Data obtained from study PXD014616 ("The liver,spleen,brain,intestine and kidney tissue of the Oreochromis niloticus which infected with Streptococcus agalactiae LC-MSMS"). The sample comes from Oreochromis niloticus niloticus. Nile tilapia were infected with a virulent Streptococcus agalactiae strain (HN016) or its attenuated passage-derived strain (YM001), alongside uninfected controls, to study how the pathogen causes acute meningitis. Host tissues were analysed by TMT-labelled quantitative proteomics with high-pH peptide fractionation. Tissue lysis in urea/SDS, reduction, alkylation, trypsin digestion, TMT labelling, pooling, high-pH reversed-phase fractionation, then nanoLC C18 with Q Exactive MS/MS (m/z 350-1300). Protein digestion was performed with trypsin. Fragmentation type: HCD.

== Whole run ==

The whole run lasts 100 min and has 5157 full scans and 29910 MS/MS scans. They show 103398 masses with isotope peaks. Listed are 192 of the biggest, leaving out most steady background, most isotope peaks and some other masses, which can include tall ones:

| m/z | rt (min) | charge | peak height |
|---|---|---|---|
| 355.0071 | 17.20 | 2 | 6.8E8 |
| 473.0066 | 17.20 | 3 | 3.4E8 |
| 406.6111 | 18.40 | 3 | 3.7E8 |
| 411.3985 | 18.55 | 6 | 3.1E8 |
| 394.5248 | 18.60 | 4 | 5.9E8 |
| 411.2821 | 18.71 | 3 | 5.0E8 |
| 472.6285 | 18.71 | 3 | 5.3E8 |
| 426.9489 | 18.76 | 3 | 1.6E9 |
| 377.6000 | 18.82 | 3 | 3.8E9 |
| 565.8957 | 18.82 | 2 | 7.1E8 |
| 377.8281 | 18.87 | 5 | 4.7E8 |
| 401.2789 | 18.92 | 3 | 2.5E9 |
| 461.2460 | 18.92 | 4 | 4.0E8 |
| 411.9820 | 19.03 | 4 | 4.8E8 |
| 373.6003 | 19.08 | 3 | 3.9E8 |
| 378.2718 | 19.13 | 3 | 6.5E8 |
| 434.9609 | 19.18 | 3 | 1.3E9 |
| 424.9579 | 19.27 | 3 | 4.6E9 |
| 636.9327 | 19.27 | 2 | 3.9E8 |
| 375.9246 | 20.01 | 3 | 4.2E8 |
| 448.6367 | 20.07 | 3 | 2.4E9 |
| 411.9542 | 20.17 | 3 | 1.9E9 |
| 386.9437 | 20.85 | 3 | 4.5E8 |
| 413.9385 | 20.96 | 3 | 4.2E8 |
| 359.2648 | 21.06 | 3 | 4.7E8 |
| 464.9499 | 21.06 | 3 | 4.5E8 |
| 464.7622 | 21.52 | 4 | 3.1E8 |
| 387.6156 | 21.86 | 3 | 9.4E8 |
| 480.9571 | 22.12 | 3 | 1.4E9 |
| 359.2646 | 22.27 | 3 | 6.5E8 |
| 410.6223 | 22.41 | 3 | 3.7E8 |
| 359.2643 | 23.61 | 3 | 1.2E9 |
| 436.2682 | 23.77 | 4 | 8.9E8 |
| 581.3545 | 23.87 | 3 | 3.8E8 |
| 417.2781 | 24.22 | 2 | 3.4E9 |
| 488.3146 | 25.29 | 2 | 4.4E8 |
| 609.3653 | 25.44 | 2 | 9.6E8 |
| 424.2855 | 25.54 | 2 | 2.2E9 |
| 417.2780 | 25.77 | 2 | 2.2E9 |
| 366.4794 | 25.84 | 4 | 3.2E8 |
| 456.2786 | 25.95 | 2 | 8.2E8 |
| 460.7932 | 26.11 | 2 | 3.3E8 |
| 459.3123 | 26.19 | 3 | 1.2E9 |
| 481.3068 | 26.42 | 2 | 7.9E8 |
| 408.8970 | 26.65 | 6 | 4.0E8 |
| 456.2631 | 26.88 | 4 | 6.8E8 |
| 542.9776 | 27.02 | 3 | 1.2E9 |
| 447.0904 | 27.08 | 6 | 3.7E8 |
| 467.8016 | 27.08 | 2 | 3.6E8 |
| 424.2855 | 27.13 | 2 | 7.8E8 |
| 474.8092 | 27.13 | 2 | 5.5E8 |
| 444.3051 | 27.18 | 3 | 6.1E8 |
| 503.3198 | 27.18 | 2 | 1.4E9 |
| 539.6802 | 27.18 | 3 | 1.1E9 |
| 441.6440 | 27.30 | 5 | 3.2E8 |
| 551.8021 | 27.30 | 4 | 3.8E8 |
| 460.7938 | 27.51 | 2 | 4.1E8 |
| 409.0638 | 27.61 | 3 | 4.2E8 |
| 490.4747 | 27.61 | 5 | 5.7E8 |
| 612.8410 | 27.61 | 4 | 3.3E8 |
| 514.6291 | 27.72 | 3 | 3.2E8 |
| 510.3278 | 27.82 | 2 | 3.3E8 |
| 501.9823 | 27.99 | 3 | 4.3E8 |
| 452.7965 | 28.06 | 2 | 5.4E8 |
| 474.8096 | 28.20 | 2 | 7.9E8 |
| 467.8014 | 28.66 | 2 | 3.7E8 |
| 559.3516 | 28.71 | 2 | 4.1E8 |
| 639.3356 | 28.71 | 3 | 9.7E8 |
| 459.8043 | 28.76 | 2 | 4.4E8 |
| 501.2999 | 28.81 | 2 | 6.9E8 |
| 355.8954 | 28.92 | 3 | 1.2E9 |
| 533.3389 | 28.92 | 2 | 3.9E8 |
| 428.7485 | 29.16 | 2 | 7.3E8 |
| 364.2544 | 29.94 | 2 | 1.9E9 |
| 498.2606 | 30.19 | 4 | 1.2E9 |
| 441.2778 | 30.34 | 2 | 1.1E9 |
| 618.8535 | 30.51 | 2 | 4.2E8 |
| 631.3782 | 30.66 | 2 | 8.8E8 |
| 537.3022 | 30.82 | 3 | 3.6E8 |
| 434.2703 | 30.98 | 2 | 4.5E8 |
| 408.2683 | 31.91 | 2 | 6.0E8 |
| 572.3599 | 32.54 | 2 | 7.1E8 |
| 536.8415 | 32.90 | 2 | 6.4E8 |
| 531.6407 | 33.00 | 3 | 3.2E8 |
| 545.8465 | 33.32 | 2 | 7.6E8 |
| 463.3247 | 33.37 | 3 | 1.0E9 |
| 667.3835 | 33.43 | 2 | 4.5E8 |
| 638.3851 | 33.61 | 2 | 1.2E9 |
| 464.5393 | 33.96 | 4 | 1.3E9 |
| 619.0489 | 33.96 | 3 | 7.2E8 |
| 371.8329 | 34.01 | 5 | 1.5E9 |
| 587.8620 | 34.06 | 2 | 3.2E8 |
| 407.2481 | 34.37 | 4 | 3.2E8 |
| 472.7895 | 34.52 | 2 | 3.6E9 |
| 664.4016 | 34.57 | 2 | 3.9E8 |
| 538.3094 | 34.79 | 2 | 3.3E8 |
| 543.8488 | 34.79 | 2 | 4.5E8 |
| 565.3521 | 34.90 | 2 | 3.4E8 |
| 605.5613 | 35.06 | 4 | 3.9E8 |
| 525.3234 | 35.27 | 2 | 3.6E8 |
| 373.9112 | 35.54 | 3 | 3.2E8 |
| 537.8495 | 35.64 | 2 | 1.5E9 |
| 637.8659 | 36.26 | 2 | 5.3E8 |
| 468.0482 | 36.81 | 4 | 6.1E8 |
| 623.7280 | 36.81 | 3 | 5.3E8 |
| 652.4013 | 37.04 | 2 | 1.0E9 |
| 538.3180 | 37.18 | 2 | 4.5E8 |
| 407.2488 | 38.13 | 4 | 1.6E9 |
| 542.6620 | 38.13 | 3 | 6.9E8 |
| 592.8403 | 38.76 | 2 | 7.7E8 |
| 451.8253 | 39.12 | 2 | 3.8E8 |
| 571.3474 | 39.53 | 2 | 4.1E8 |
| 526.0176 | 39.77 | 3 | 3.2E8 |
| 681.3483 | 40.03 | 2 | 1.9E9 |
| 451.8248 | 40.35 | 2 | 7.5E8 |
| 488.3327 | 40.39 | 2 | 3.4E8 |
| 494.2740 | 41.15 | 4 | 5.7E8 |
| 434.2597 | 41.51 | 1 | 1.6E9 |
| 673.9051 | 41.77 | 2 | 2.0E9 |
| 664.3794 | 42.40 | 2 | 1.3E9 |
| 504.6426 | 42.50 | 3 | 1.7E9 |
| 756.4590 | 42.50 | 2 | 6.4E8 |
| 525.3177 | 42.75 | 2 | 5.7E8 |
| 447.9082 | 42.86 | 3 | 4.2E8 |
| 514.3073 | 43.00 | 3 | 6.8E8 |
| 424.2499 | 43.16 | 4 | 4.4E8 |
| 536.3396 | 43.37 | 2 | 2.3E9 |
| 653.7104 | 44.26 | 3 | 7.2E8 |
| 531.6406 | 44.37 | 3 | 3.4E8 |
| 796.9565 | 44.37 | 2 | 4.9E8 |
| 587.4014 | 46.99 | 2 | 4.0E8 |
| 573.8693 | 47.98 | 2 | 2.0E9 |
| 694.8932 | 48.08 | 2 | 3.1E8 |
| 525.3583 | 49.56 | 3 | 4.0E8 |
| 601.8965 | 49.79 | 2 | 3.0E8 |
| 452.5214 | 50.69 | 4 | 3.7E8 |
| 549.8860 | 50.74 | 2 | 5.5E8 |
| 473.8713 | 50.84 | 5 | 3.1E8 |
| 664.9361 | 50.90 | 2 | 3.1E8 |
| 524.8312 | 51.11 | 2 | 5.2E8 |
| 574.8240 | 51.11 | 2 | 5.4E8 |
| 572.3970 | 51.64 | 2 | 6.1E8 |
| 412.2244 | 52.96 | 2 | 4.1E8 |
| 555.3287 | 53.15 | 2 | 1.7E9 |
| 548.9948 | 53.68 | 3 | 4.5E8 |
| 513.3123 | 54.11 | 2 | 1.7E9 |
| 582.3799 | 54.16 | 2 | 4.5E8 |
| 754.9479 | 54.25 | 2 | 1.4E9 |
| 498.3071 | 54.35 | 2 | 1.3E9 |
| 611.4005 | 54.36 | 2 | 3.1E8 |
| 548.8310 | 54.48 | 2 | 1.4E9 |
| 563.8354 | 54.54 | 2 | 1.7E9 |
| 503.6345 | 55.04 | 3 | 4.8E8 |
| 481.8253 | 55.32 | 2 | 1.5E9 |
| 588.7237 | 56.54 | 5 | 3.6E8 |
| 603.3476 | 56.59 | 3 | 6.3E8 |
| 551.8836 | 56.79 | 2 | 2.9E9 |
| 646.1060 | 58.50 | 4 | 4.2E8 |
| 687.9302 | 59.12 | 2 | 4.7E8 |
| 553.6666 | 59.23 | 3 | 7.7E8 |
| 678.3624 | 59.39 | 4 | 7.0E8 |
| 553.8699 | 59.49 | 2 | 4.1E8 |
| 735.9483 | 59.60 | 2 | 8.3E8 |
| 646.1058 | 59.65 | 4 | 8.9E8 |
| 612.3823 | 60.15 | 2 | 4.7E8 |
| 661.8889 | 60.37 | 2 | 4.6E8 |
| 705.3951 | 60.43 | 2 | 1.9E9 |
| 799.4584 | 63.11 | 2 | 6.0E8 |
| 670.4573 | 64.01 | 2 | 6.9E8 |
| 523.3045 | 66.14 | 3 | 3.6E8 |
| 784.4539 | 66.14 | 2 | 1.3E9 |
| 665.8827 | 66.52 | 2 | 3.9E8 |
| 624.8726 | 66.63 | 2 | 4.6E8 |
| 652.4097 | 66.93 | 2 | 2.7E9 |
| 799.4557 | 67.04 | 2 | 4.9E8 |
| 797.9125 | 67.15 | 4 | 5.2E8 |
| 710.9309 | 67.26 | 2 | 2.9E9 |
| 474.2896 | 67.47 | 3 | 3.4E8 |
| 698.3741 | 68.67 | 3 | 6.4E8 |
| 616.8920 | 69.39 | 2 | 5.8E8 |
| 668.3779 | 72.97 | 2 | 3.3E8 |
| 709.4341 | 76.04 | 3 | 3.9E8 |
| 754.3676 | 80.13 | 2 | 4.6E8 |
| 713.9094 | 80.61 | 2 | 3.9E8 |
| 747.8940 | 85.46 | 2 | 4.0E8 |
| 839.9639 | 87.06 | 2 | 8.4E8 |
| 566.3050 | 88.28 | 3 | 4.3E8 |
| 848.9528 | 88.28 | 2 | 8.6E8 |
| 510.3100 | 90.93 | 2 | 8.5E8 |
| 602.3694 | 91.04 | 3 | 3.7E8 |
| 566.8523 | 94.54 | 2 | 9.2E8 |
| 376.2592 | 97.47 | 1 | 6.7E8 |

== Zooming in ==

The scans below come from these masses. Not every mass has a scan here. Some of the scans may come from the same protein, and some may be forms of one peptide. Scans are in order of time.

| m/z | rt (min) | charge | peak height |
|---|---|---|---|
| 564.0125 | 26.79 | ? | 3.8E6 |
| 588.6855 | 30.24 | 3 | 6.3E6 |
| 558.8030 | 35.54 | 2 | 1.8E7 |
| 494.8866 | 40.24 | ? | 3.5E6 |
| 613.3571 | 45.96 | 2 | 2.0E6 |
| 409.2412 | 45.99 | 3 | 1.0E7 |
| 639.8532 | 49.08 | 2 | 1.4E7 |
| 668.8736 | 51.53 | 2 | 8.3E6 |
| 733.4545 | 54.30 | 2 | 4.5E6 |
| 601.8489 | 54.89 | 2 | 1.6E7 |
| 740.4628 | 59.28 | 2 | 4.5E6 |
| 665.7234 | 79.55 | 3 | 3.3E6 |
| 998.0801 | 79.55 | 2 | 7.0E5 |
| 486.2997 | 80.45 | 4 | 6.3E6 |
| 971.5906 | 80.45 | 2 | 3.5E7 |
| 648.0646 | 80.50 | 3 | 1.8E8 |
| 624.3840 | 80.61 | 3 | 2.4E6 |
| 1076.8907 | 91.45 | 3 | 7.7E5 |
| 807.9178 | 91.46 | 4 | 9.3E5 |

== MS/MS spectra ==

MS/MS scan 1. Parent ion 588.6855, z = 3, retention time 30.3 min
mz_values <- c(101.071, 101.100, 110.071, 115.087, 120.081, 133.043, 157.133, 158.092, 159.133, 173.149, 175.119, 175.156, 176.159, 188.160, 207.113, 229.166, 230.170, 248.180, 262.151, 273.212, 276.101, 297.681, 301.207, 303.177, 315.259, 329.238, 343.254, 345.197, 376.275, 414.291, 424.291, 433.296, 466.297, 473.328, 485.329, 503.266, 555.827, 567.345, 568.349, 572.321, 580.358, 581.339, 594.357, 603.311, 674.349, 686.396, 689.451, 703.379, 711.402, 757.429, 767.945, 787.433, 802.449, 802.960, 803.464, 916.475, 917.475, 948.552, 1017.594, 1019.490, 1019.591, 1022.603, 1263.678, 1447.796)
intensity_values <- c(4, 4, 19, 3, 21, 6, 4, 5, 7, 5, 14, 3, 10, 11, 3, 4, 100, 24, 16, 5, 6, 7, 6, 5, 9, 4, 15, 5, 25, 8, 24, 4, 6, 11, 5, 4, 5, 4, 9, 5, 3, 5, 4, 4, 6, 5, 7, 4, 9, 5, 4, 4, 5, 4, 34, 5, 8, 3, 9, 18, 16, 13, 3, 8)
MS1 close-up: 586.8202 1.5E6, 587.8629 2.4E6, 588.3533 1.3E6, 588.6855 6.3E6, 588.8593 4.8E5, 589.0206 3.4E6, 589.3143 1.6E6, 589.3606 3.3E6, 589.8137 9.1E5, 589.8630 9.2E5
Call: (tmt)-LAATSEDGGK(tmt)K(tmt) (prob. 98%)
Protein: a variant or close relative of Sodium/potassium-transporting ATPase subunit alpha (ATP1A1, A0A669F5X0)
What each peak is: whole tag = 230.170, y1+ = 376.275, y4++ = 424.291, b1+ = 343.254, a1+ = 315.259, y10++ = 711.402, b7+ = 917.475, b2+ = 414.291, b6+ = 802.449, b3+ = 485.329

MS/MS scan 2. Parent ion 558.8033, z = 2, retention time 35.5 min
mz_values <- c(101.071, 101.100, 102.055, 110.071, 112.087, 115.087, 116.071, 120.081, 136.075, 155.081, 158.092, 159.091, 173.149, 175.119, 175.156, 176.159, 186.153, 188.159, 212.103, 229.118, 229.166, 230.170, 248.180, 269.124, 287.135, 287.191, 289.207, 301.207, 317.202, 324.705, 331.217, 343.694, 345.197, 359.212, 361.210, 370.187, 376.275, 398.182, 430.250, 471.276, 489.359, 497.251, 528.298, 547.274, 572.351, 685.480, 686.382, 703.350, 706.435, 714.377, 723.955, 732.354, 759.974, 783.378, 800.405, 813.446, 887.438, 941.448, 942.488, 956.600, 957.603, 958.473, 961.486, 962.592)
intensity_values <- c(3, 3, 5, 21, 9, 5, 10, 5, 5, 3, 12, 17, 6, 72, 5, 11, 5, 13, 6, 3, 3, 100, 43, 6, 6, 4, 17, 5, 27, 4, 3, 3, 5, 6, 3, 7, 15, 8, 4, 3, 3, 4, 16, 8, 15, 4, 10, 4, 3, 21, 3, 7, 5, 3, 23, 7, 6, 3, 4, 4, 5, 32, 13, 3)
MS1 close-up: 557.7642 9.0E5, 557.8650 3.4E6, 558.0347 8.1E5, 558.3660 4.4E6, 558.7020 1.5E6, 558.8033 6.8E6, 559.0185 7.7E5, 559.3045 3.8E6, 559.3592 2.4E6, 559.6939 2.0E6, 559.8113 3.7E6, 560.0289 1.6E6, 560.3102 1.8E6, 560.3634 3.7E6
Call: (tmt)-SPGGWVER (prob. 99%)
Protein: Sodium/potassium-transporting ATPase subunit alpha (ATP1A1, A0A669F5X0)
What each peak is: whole tag = 230.170, y1+ = 175.119, b1+ = 317.202, y7+ = 800.405, b5+ = 714.377, a1+ = 289.207, immonium W = 159.091, b4+ = 528.298, y1-NH3+ = 158.092, a5+ = 686.382, immonium R-NH3 = 112.087, internal PGGW = 398.182, b6+ = 813.446, y2-NH3+ = 287.135, internal PGG = 212.103, immonium E = 102.055, b7+ = 942.488, internal PGGWV = 497.251, y6+ = 703.350, y7-NH3+ = 783.378, b3+ = 471.276

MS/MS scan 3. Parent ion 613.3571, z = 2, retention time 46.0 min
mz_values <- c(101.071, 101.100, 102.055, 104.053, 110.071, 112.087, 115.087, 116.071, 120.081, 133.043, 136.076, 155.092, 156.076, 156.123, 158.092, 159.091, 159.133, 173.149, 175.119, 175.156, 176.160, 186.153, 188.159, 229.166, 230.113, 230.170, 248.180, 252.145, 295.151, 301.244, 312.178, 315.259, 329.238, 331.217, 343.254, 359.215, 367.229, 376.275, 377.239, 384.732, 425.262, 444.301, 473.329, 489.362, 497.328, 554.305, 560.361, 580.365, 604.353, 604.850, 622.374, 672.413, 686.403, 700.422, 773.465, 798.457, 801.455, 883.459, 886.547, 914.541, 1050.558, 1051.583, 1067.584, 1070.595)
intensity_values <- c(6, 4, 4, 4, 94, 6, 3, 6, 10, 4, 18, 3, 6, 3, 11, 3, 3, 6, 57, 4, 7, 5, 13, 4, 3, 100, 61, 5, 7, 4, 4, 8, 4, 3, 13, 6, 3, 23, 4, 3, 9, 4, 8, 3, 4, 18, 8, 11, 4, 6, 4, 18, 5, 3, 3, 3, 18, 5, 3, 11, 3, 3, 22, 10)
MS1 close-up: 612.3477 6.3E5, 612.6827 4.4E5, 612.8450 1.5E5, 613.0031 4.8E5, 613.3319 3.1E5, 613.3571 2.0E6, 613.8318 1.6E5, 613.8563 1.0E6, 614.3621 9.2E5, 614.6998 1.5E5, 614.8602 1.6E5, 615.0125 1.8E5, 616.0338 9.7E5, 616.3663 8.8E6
Call: (tmt)-LTLDELHR (prob. 99%)
Protein: a variant or close relative of Sodium/potassium-transporting ATPase subunit alpha (ATP1A1, A0A669F5X0)
What each peak is: whole tag = 230.170, immonium H = 110.071, y1+ = 175.119, b5+ = 801.455, y4+ = 554.305, b4+ = 672.413, b1+ = 343.254, b6+ = 914.541, y1-NH3+ = 158.092, y3+ = 425.262, a1+ = 315.259, y2-NH3+ = 295.151, precursor-NH3++ = 604.850, immonium R-NH3 = 112.087, y7+ = 883.459, y2+ = 312.178, precursor-H2O++ = 604.353, immonium E = 102.055, b2+ = 444.301, a5+ = 773.465, a6+ = 886.547

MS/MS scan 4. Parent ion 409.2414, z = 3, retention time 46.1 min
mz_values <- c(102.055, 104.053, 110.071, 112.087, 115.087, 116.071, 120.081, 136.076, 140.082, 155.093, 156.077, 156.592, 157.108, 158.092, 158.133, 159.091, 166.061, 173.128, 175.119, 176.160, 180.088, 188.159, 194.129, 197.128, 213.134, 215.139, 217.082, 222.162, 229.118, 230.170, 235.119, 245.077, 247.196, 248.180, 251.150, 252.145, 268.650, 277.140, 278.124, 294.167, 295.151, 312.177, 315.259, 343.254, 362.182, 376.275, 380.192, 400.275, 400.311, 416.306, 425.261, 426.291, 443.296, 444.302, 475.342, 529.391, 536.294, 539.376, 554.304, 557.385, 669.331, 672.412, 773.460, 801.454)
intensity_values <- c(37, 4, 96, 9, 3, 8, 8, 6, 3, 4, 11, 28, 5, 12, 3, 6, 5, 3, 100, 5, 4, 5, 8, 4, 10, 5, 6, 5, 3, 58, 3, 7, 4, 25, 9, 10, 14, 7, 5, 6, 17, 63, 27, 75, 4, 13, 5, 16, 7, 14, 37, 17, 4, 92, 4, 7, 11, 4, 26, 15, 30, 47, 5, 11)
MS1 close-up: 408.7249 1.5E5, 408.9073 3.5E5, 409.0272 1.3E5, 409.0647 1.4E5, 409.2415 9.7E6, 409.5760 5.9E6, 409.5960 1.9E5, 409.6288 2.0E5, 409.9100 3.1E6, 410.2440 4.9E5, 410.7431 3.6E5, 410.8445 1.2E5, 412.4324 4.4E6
Same neutral mass as scan 3, in a different charge state and at about the same time. The peaks in common include that scan's b1+, b2+, b4+, b5+, y1+, y2+, y3+ and y4+.
Call: (tmt)-LTLDELHR (prob. 99%)
Protein: a variant or close relative of Sodium/potassium-transporting ATPase subunit alpha (ATP1A1, A0A669F5X0)
What each peak is: y1+ = 175.119, immonium H = 110.071, b2+ = 444.302, b1+ = 343.254, y2+ = 312.177, whole tag = 230.170, b4+ = 672.412, y3+ = 425.261, immonium E = 102.055, y5+ = 669.331, y2++ = 156.592, a1+ = 315.259, y4+ = 554.304, b2-H2O+ = 426.291, y2-NH3+ = 295.151, b3+ = 557.385, y4-H2O++ = 268.650, a2+ = 416.306, y1-NH3+ = 158.092, y4-H2O+ = 536.294, b5+ = 801.454, y3++ = 213.134, internal LH = 251.150, immonium R-NH3 = 112.087, a3+ = 529.391, internal DE = 245.077, y2-H2O+ = 294.167, internal DE-CO = 217.082, y1-H2O+ = 157.108, a5+ = 773.460, internal TL = 215.139, internal ELH = 380.192, internal ELH-H2O = 362.182, internal TL-H2O = 197.128, b3-H2O+ = 539.376, internal LD = 229.118

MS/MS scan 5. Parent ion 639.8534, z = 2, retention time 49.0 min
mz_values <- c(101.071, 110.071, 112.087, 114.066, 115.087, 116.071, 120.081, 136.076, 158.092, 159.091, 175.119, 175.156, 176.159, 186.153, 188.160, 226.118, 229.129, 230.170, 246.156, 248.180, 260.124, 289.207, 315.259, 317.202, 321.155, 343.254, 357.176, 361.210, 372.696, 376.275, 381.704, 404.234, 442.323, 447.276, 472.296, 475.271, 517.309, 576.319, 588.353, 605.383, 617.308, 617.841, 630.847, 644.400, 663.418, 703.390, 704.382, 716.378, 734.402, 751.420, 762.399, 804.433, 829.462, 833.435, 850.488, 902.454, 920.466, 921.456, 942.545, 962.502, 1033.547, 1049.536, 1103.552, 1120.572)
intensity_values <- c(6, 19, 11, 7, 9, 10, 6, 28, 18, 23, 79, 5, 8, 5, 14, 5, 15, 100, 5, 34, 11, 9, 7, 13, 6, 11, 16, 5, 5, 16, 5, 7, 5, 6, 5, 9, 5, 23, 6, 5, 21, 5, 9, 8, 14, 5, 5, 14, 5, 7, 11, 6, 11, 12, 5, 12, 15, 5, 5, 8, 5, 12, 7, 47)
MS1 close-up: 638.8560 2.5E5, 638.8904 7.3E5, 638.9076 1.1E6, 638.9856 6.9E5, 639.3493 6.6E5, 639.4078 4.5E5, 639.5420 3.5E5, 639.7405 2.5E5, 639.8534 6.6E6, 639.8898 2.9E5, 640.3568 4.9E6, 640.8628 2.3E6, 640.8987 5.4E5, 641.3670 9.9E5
Call: (tmt)-SSATWASLAR (prob. 99%)
Protein: Sodium/potassium-transporting ATPase subunit alpha (ATP1A1, A0A669F5X0)
What each peak is: whole tag = 230.170, y1+ = 175.119, b4+ = 576.319, immonium W = 159.091, y1-NH3+ = 158.092, b7+ = 920.466, y2-NH3+ = 229.129, b1+ = 317.202, b6+ = 833.435, b7-H2O+ = 902.454, internal SAT = 260.124, b5+ = 762.399, immonium R-NH3 = 112.087, precursor-H2O++ = 630.847, b3+ = 475.271, a1+ = 289.207, y9+ = 962.502, b2+ = 404.234, a3+ = 447.276, y7+ = 804.433, a5+ = 734.402, y5+ = 517.309, y6+ = 703.390, b8+ = 1033.547, y2+ = 246.156
Apparently also in the isolation window: (tmt)-GGTGDVLLYR (2+, m/z 640.36): b5+ = 617.308, y5+ = 663.418, b6+ = 716.378, b7+ = 829.462, b8+ = 942.545

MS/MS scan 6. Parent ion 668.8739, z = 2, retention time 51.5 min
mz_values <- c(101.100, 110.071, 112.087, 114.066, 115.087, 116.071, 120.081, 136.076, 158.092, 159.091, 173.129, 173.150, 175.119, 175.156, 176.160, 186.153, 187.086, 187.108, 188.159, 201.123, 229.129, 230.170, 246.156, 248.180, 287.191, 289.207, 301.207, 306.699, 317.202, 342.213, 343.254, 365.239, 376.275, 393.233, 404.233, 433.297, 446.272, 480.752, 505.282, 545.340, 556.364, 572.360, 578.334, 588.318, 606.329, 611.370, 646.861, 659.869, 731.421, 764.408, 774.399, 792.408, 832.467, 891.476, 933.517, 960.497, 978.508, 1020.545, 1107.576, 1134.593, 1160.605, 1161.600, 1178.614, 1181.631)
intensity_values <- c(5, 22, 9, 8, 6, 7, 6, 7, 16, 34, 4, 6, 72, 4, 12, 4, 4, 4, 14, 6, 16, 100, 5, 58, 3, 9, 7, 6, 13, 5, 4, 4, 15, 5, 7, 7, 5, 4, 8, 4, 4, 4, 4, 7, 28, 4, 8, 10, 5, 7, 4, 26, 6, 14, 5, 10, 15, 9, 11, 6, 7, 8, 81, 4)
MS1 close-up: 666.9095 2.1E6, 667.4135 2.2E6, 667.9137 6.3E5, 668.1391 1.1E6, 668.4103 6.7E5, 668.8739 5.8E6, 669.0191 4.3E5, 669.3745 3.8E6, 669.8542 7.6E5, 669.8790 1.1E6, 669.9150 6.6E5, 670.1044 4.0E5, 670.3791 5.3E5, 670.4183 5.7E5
Call: (tmt)-SSTTWVSLAR (prob. 99%)
Protein: a variant or close relative of Sodium/potassium-transporting ATPase subunit alpha (ATP1A1, A0A669F5X0)
What each peak is: whole tag = 230.170, y1+ = 175.119, immonium W = 159.091, b4+ = 606.329, b5+ = 792.408, y2-NH3+ = 229.129, y1-NH3+ = 158.092, b7+ = 978.508, b6+ = 891.476, b1+ = 317.202, b7-H2O+ = 960.497, precursor-H2O++ = 659.869, y9+ = 1020.545, immonium R-NH3 = 112.087, a1+ = 289.207, b3+ = 505.282, a5+ = 764.408, b4-H2O+ = 588.318, b2+ = 404.233, y7+ = 832.467, internal SL = 201.123, y8+ = 933.517, y4+ = 446.272, y6+ = 731.421, y2+ = 246.156, y3-NH3+ = 342.213, internal VS = 187.108, b5-H2O+ = 774.399, a4+ = 578.334, internal SL-CO = 173.129, y5+ = 545.340

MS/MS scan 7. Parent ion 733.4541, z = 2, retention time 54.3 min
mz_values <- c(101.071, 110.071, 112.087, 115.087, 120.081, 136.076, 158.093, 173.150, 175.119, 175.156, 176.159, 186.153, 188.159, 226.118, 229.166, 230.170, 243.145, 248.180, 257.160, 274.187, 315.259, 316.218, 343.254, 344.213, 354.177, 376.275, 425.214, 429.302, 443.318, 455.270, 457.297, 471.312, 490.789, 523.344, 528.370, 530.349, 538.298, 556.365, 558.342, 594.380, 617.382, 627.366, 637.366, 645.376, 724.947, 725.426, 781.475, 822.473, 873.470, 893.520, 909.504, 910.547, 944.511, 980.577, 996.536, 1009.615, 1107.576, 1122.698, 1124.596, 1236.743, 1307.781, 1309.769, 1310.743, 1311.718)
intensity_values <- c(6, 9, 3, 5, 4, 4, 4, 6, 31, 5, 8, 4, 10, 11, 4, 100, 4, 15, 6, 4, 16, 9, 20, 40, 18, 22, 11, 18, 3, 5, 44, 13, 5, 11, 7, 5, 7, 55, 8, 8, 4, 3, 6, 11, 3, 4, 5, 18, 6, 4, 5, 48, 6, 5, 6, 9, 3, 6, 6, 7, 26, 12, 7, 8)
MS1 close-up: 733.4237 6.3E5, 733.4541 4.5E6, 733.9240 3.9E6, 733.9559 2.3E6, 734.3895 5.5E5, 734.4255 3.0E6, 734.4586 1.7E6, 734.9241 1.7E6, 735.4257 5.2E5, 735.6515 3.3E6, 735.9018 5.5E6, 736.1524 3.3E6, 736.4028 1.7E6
Call: (tmt)-NLVPQQALVVR (prob. 99%)
Protein: Sodium/potassium-transporting ATPase subunit alpha (ATP1A1, A0A669F5X0)
What each peak is: whole tag = 230.170, b3+ = 556.365, y8+ = 910.547, b2+ = 457.297, b1+ = 344.213, y1+ = 175.119, a2+ = 429.302, internal PQQ = 354.177, internal PQQA = 425.214, y9+ = 1009.615, a1+ = 316.218, internal PQQAL = 538.298, a3+ = 528.370, y2-NH3+ = 257.160, immonium Q = 101.071, y10+ = 1122.698, internal PQQALV = 637.366, b5+ = 781.475, b7+ = 980.577, y8-NH3+ = 893.520, y2+ = 274.187, y1-NH3+ = 158.093, precursor-NH3++ = 724.947, immonium R-NH3 = 112.087
Apparently also in the isolation window: (tmt)-IQSSPMAFK(tmt) (2+, m/z 733.92): y1+ = 376.275, b2+ = 471.312, y2+ = 523.344, b3+ = 558.342, y3+ = 594.380, b4+ = 645.376, y4+ = 725.426, y5+ = 822.473, b6+ = 873.470, y6+ = 909.504, b7+ = 944.511, y7+ = 996.536, y8+ = 1124.596

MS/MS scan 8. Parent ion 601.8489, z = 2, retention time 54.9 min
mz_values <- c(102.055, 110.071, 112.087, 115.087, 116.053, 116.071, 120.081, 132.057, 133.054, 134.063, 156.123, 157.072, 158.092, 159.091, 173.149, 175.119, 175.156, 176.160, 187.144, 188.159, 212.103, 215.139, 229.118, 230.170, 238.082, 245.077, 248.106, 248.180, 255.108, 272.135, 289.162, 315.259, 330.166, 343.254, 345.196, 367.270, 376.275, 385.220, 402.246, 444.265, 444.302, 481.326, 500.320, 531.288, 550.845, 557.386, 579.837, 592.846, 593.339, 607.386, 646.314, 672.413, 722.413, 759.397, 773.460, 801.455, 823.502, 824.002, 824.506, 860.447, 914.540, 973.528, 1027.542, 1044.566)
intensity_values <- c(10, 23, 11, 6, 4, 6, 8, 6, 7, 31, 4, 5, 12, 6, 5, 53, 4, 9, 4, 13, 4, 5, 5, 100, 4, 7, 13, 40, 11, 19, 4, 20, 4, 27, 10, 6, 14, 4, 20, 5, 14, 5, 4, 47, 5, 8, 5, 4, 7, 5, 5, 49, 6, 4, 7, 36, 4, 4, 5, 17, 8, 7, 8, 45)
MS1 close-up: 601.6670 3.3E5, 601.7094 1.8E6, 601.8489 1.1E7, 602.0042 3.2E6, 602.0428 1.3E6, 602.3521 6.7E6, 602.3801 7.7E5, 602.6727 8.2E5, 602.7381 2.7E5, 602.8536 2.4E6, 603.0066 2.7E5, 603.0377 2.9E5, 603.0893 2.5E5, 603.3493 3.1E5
Call: (tmt)-LTLDELNR (prob. 99%)
Protein: Sodium/potassium-transporting ATPase subunit alpha (ATP1A1, A0A669F5X0)
What each peak is: whole tag = 230.170, y1+ = 175.119, b4+ = 672.413, y4+ = 531.288, b5+ = 801.455, b1+ = 343.254, a1+ = 315.259, y3+ = 402.246, y2-NH3+ = 272.135, y7+ = 860.447, b2+ = 444.302, y1-NH3+ = 158.092, immonium R-NH3 = 112.087, immonium E = 102.055, b6+ = 914.540, b3+ = 557.386, precursor-NH3++ = 593.339, internal DE = 245.077, a5+ = 773.460, y5+ = 646.314, internal TL = 215.139, internal LD = 229.118, precursor-H2O++ = 592.846, y2+ = 289.162, y3-NH3+ = 385.220, internal TL-CO = 187.144, internal TLD = 330.166, y6+ = 759.397

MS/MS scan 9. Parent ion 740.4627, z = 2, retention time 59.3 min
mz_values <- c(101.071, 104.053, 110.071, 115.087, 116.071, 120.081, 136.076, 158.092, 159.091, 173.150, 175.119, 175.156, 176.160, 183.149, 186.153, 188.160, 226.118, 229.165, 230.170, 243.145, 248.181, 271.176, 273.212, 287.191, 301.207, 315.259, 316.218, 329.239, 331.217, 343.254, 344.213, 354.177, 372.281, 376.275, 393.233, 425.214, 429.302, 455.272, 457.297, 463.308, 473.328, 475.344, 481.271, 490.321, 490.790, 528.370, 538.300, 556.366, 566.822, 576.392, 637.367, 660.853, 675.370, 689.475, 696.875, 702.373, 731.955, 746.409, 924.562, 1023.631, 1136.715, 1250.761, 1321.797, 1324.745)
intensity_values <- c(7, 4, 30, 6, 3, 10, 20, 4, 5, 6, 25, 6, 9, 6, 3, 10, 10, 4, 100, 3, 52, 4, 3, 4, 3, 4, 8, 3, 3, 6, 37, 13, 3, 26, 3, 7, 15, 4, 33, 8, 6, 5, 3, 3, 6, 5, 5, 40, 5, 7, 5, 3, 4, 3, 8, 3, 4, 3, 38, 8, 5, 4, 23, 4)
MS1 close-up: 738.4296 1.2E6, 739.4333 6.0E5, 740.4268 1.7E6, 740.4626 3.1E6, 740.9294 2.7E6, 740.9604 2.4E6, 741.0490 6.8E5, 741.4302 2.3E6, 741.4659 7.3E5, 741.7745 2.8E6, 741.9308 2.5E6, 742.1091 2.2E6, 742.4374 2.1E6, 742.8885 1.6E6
Call: (tmt)-NLVPQQALVIR (prob. 90%)
Protein: a variant or close relative of Sodium/potassium-transporting ATPase subunit alpha (ATP1A1, A0A669F5X0)
What each peak is: whole tag = 230.170, b3+ = 556.366, y8+ = 924.562, b1+ = 344.213, b2+ = 457.297, y1+ = 175.119, a2+ = 429.302, internal PQQ = 354.177, a1+ = 316.218, y9+ = 1023.631, immonium Q = 101.071, internal PQQA = 425.214, y10+ = 1136.715, internal PQQALV = 637.367, internal PQQAL = 538.300, a3+ = 528.370, y2-NH3+ = 271.176, y1-NH3+ = 158.092, precursor-NH3++ = 731.955

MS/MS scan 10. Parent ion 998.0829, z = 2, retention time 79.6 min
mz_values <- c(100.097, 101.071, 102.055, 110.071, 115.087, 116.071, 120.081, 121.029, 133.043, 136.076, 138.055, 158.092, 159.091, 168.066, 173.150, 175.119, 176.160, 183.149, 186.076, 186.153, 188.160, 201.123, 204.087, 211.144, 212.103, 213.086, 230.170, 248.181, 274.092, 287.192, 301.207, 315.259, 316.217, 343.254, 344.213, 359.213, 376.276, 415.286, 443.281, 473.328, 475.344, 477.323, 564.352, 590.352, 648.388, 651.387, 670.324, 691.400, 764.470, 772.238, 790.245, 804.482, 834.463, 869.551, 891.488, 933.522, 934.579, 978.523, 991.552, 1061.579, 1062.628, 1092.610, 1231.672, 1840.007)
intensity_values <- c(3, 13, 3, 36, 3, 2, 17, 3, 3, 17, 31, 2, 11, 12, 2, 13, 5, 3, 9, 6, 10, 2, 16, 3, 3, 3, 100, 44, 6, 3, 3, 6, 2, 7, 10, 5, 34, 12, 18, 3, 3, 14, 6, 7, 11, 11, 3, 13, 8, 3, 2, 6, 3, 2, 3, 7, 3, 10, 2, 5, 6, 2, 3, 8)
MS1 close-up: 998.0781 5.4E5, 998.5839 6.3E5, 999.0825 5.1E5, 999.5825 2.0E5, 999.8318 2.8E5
Call: (tmt)-GGVFTLEGAGLLSSTK(tmt) (prob. 99%)
Protein: protein-glutamine gamma-glutamyltransferase (LOC100534558, A0A669DW50)
What each peak is: whole tag = 230.170, y1+ = 376.276, b3+ = 443.281, immonium F = 120.081, y2+ = 477.323, b5+ = 691.400, a3+ = 415.286, y4+ = 651.387, b2+ = 344.213, y5+ = 764.470, b7+ = 933.522, b4+ = 590.352, y9+ = 1062.628, y3+ = 564.352, b6+ = 804.482, b9+ = 1061.579, b11+ = 1231.672, immonium E = 102.055, b1+ = 287.192, y7+ = 934.579, a2+ = 316.217

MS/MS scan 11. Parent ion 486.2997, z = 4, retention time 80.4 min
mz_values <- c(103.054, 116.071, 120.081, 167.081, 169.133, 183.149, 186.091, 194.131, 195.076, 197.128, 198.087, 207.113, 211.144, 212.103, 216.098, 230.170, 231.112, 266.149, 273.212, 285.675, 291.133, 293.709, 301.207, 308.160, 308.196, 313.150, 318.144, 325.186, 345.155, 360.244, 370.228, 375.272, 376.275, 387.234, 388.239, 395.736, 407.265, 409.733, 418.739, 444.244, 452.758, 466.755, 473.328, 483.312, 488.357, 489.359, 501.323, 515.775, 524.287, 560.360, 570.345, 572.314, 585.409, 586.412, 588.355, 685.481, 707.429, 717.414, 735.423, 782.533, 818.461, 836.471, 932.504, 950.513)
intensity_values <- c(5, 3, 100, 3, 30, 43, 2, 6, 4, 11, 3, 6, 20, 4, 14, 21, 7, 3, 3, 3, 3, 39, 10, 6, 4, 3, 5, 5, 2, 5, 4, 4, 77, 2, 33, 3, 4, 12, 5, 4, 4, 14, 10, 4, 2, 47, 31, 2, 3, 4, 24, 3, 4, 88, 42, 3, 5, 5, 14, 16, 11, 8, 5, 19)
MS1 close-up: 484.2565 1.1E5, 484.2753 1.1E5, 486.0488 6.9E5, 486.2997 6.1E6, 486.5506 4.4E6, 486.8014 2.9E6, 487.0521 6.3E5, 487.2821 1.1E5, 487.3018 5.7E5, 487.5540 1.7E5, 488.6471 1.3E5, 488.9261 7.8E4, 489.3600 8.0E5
Call: (tmt)-ASISFTNPLPVPLK(tmt) (prob. 99%)
Protein: protein-glutamine gamma-glutamyltransferase (LOC100534558, A0A669DW50)
What each peak is: immonium F = 120.081, y3+ = 586.412, y1+ = 376.275, y2+ = 489.359, internal PL-CO = 183.149, b4+ = 588.355, y3++ = 293.709, b2+ = 388.239, b3+ = 501.323, internal PV-CO = 169.133, b4-H2O+ = 570.345, whole tag = 230.170, internal PL = 211.144, b7+ = 950.513, y5+ = 782.533, internal TN = 216.098, b5+ = 735.423, b6-H2O+ = 818.461, internal PV = 197.128, b1+ = 301.207, a3+ = 473.328, b6+ = 836.471, b7-H2O+ = 932.504, a2+ = 360.244, b5-H2O+ = 717.414, internal NPL = 325.186, a5+ = 707.429, internal PLPV = 407.265, internal NP = 212.103, a4+ = 560.360, internal PLP = 308.196, b2-H2O+ = 370.228, b3-H2O+ = 483.312, internal TN-H2O = 198.087, a1+ = 273.212, internal TNP = 313.150, y4+ = 685.481

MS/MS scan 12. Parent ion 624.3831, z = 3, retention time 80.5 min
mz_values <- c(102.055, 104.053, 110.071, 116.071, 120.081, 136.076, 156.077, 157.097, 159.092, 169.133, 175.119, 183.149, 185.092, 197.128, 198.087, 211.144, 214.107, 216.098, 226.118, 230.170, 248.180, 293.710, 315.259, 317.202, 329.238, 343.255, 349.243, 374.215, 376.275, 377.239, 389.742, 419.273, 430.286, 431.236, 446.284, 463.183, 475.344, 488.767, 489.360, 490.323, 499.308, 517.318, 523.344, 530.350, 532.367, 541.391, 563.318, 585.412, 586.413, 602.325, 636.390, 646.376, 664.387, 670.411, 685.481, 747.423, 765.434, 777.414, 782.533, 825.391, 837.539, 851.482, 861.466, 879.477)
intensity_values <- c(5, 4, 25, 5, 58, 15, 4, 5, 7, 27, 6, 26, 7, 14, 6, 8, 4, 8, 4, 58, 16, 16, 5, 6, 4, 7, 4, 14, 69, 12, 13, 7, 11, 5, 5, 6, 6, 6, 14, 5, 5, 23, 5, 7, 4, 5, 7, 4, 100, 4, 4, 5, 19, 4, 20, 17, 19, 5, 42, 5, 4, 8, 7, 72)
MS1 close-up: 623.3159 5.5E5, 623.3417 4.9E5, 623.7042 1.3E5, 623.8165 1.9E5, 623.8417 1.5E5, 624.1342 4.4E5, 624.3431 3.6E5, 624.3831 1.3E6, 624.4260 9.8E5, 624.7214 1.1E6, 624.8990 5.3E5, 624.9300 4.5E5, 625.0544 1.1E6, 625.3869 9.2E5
Relative to scan 11, this peptide measures about 71.04 Da lighter. The peaks in common include scan 11's y1+, y2+, y3+, y3++, y4+ and y5+. Moved by the same mass: that scan's b2+ to 317.202 (b1+ here), b3+ to 430.286 (b2+ here), b4+ to 517.318 (b3+ here), b5+ to 664.387 (b4+ here), b6+ to 765.434 (b5+ here).
Call: (tmt)-SISFTNPLPVPLK(tmt) (prob. 99%)
Protein: protein-glutamine gamma-glutamyltransferase (LOC100534558, A0A669DW50)
What each peak is: y3+ = 586.413, b6+ = 879.477, y1+ = 376.275, whole tag = 230.170, immonium F = 120.081, y5+ = 782.533, internal PV-CO = 169.133, internal PL-CO = 183.149, b3+ = 517.318, y4+ = 685.481, b5+ = 765.434, b4+ = 664.387, b5-H2O+ = 747.423, y3++ = 293.710, y2+ = 489.360, internal PV = 197.128, b2+ = 430.286, internal TN = 216.098, a6+ = 851.482, internal PL = 211.144, b6-H2O+ = 861.466, internal TN-H2O = 198.087, b1+ = 317.202, b3-H2O+ = 499.308, b4-H2O+ = 646.376, a4+ = 636.390

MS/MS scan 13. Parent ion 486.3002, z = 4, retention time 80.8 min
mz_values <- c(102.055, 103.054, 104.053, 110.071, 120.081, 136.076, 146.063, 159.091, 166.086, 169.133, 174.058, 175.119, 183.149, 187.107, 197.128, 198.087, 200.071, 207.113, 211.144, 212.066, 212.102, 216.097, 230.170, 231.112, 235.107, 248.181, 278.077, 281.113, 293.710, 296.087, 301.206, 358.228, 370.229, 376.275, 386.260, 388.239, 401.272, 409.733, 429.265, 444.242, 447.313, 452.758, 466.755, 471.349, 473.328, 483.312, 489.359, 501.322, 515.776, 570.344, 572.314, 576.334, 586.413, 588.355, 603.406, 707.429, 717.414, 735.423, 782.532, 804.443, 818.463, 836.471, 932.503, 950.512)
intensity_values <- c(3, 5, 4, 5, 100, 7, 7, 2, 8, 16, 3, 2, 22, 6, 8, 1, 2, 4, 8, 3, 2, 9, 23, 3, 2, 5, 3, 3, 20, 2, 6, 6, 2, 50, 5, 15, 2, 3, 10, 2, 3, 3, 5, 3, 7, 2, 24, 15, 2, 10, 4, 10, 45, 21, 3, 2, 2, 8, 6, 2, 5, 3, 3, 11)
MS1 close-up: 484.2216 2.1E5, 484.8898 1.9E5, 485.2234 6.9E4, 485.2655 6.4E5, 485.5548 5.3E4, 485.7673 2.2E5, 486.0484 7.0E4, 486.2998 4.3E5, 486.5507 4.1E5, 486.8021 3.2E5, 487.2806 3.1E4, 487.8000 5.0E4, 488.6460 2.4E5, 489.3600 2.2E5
Same precursor as scan 11 and at about the same time. Shared peaks include that scan's b5+, b6+, b7+, y1+, y2+, y3+, y3++ and y5+.
Call: (tmt)-ASISFTNPLPVPLK(tmt) (prob. 99%)
Protein: protein-glutamine gamma-glutamyltransferase (LOC100534558, A0A669DW50)
What each peak is: immonium F = 120.081, y1+ = 376.275, y3+ = 586.413, y2+ = 489.359, whole tag = 230.170, internal PL-CO = 183.149, b4+ = 588.355, y3++ = 293.710, internal PV-CO = 169.133, b3+ = 501.322, b2+ = 388.239, b7+ = 950.512, b4-H2O+ = 570.344, internal TN = 216.097, b5+ = 735.423, internal PL = 211.144, internal PV = 197.128, a3+ = 473.328, y5+ = 782.532, b1+ = 301.206, b6-H2O+ = 818.463, internal SF-CO = 207.113, b7-H2O+ = 932.503, b6+ = 836.471, y2-H2O+ = 471.349, b2-H2O+ = 370.229, internal NP = 212.102, internal SF = 235.107, b5-H2O+ = 717.414, a5+ = 707.429, b3-H2O+ = 483.312, internal TN-H2O = 198.087

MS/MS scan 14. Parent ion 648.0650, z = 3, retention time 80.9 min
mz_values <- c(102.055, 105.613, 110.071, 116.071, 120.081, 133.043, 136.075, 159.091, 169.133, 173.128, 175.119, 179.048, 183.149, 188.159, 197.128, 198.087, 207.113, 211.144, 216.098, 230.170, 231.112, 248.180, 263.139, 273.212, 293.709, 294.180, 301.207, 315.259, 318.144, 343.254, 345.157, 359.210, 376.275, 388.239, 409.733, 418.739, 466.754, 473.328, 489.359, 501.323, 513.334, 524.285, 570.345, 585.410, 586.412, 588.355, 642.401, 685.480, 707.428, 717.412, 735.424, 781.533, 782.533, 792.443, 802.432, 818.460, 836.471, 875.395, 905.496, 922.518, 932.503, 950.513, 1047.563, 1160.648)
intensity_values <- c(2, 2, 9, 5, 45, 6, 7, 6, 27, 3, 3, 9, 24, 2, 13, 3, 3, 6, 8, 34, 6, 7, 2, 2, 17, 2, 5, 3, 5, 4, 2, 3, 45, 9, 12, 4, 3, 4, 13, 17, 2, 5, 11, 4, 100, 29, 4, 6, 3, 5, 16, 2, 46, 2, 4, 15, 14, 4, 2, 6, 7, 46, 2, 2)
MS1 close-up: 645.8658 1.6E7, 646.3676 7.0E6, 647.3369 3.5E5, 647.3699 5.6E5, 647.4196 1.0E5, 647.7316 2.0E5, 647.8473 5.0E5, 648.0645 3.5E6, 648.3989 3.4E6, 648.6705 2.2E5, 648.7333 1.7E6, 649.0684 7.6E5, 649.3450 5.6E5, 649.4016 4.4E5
The same neutral mass as scan 13, at another charge and at about the same time. Recurring here: that scan's b5+, b6+, b7+, y1+, y2+, y3+, y3++ and y5+.
Call: (tmt)-ASISFTNPLPVPLK(tmt) (prob. 99%)
Protein: protein-glutamine gamma-glutamyltransferase (LOC100534558, A0A669DW50)
What each peak is: y3+ = 586.412, b7+ = 950.513, y5+ = 782.533, y1+ = 376.275, immonium F = 120.081, whole tag = 230.170, b4+ = 588.355, internal PV-CO = 169.133, internal PL-CO = 183.149, y3++ = 293.709, b3+ = 501.323, b5+ = 735.424, b6-H2O+ = 818.460, b6+ = 836.471, y2+ = 489.359, internal PV = 197.128, b4-H2O+ = 570.345, b2+ = 388.239, internal TN = 216.098, b7-H2O+ = 932.503, a7+ = 922.518, internal PL = 211.144, y4+ = 685.480, b5-H2O+ = 717.412, b1+ = 301.207, a3+ = 473.328, internal TN-H2O = 198.087, a5+ = 707.428, b8+ = 1047.563, b9+ = 1160.648, a1+ = 273.212, internal PVP = 294.180

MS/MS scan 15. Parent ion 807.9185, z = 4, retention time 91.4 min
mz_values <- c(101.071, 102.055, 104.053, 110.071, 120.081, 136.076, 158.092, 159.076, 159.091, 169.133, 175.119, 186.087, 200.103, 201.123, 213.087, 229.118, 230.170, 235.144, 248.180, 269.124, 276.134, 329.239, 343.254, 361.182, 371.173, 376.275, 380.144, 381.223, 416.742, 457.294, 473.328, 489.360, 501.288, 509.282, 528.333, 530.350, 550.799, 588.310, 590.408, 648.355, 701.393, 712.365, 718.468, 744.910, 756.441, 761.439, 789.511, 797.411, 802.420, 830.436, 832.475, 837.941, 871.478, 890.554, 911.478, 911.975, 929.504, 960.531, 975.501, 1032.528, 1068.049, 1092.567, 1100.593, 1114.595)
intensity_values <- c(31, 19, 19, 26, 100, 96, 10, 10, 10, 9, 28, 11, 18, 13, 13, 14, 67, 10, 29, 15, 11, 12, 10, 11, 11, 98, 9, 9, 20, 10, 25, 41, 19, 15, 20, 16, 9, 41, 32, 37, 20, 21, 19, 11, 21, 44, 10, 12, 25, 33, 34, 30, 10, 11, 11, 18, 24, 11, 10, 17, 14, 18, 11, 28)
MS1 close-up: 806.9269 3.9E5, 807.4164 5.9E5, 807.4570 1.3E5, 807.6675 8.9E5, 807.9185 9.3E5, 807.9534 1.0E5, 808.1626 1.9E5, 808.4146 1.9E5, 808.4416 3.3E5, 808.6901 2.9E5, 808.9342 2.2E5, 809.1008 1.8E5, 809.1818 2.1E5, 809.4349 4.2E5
Call: (tmt)-VQALDDEMK(tmt)DAFQNAYVELGGLGER with an M+2 precursor (prob. 99%)
Protein: a variant or close relative of Sodium/potassium-transporting ATPase subunit alpha (ATP1A1, A0A669F5X0)
What each peak is: immonium F = 120.081, immonium Y = 136.076, whole tag = 230.170, y6+ = 588.310, y8+ = 830.436, immonium Q = 101.071, b11++ = 837.941, y1+ = 175.119, b10++ = 802.420, y9+ = 929.504, b5+ = 756.441, b3+ = 528.333, y7+ = 701.393, immonium M = 104.053, immonium E = 102.055, internal QA = 200.103, y10+ = 1092.567, b12++ isotope = 911.975, b14++ = 1032.528, b15++ = 1068.049, internal LD = 229.118, internal LD-CO = 201.123, b1+ = 329.239, internal NA = 186.087, b9++ = 744.910, b12++ = 911.478, internal FQ = 276.134, y3+ = 361.182, b6+ = 871.478, b2+ = 457.294, y1-NH3+ = 158.092, b13++ = 975.501

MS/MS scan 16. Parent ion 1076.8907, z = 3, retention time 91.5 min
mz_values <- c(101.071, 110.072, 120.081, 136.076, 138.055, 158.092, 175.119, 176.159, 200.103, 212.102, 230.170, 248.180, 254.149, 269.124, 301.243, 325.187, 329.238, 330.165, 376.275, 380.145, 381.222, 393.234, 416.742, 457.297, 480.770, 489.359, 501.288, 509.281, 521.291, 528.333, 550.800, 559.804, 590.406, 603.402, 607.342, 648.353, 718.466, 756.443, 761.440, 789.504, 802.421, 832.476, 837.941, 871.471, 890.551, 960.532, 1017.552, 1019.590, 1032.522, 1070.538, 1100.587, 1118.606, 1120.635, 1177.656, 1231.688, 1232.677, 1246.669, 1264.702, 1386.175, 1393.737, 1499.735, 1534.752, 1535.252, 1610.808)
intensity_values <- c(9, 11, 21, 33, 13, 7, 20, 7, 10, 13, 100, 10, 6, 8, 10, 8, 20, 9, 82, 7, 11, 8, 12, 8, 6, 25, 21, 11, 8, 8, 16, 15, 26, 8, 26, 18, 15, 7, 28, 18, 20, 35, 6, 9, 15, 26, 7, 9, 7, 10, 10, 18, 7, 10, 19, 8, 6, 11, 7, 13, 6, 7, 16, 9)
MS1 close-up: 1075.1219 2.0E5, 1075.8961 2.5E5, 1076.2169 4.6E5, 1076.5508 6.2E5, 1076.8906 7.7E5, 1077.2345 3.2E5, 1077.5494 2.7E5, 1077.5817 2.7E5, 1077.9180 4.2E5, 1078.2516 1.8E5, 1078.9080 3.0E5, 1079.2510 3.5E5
Call: (tmt)-VQALDDEMK(tmt)DAFQNAYVELGGLGER with an M+2 precursor (prob. 90%)
Protein: a variant or close relative of Sodium/potassium-transporting ATPase subunit alpha (ATP1A1, A0A669F5X0)
What each peak is: whole tag = 230.170, immonium Y = 136.076, immonium F = 120.081, b1+ = 329.238, y1+ = 175.119, b10++ = 802.421, precursor-NH3+++ = 1070.538, a1+ = 301.243, immonium Q = 101.071, b6+ = 871.471, b2+ = 457.297, b3+ = 528.333, y14-H2O+ = 1534.752, y1-NH3+ = 158.092, b5+ = 756.443, b14++ = 1032.522, b11++ = 837.941

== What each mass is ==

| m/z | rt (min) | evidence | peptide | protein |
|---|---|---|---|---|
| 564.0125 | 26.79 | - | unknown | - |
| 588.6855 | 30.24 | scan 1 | (tmt)-LAATSEDGGK(tmt)K(tmt) | a variant or close relative of ATP1A1 |
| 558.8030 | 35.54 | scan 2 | (tmt)-SPGGWVER | ATP1A1 |
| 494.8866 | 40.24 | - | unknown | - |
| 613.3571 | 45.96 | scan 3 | (tmt)-LTLDELHR | a variant or close relative of ATP1A1 |
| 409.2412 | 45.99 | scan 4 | (tmt)-LTLDELHR | a variant or close relative of ATP1A1 |
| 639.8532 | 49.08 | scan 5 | (tmt)-SSATWASLAR | ATP1A1 |
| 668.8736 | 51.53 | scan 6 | (tmt)-SSTTWVSLAR | a variant or close relative of ATP1A1 |
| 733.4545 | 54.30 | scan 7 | (tmt)-NLVPQQALVVR | ATP1A1 |
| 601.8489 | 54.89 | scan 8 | (tmt)-LTLDELNR | ATP1A1 |
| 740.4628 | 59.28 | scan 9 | (tmt)-NLVPQQALVIR | a variant or close relative of ATP1A1 |
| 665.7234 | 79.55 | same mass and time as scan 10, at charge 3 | (tmt)-GGVFTLEGAGLLSSTK(tmt) | protein-glutamine gamma-glutamyltransferase (A0A669DW50) |
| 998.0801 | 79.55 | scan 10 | (tmt)-GGVFTLEGAGLLSSTK(tmt) | protein-glutamine gamma-glutamyltransferase (A0A669DW50) |
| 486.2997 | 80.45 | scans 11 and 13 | (tmt)-ASISFTNPLPVPLK(tmt) | protein-glutamine gamma-glutamyltransferase (A0A669DW50) |
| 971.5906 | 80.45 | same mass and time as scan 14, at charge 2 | (tmt)-ASISFTNPLPVPLK(tmt) | protein-glutamine gamma-glutamyltransferase (A0A669DW50) |
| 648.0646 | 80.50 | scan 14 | (tmt)-ASISFTNPLPVPLK(tmt) | protein-glutamine gamma-glutamyltransferase (A0A669DW50) |
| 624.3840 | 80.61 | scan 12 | (tmt)-SISFTNPLPVPLK(tmt) | protein-glutamine gamma-glutamyltransferase (A0A669DW50) |
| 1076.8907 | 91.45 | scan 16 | (tmt)-VQALDDEMK(tmt)DAFQNAYVELGGLGER with an M+2 precursor | a variant or close relative of ATP1A1 |
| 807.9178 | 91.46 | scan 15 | (tmt)-VQALDDEMK(tmt)DAFQNAYVELGGLGER with an M+2 precursor | a variant or close relative of ATP1A1 |

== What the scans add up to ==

- Scans 1, 2, 3, 4, 5, 6, 7, 8, 9, 15 and 16: 9 peptides of Sodium/potassium-transporting ATPase subunit alpha (ATP1A1, A0A669F5X0) or of its close relatives.
- Scans 10, 11, 12, 13 and 14: 3 peptides of protein-glutamine gamma-glutamyltransferase (LOC100534558, A0A669DW50). These scans cover residues 621-650 of its 746 residues.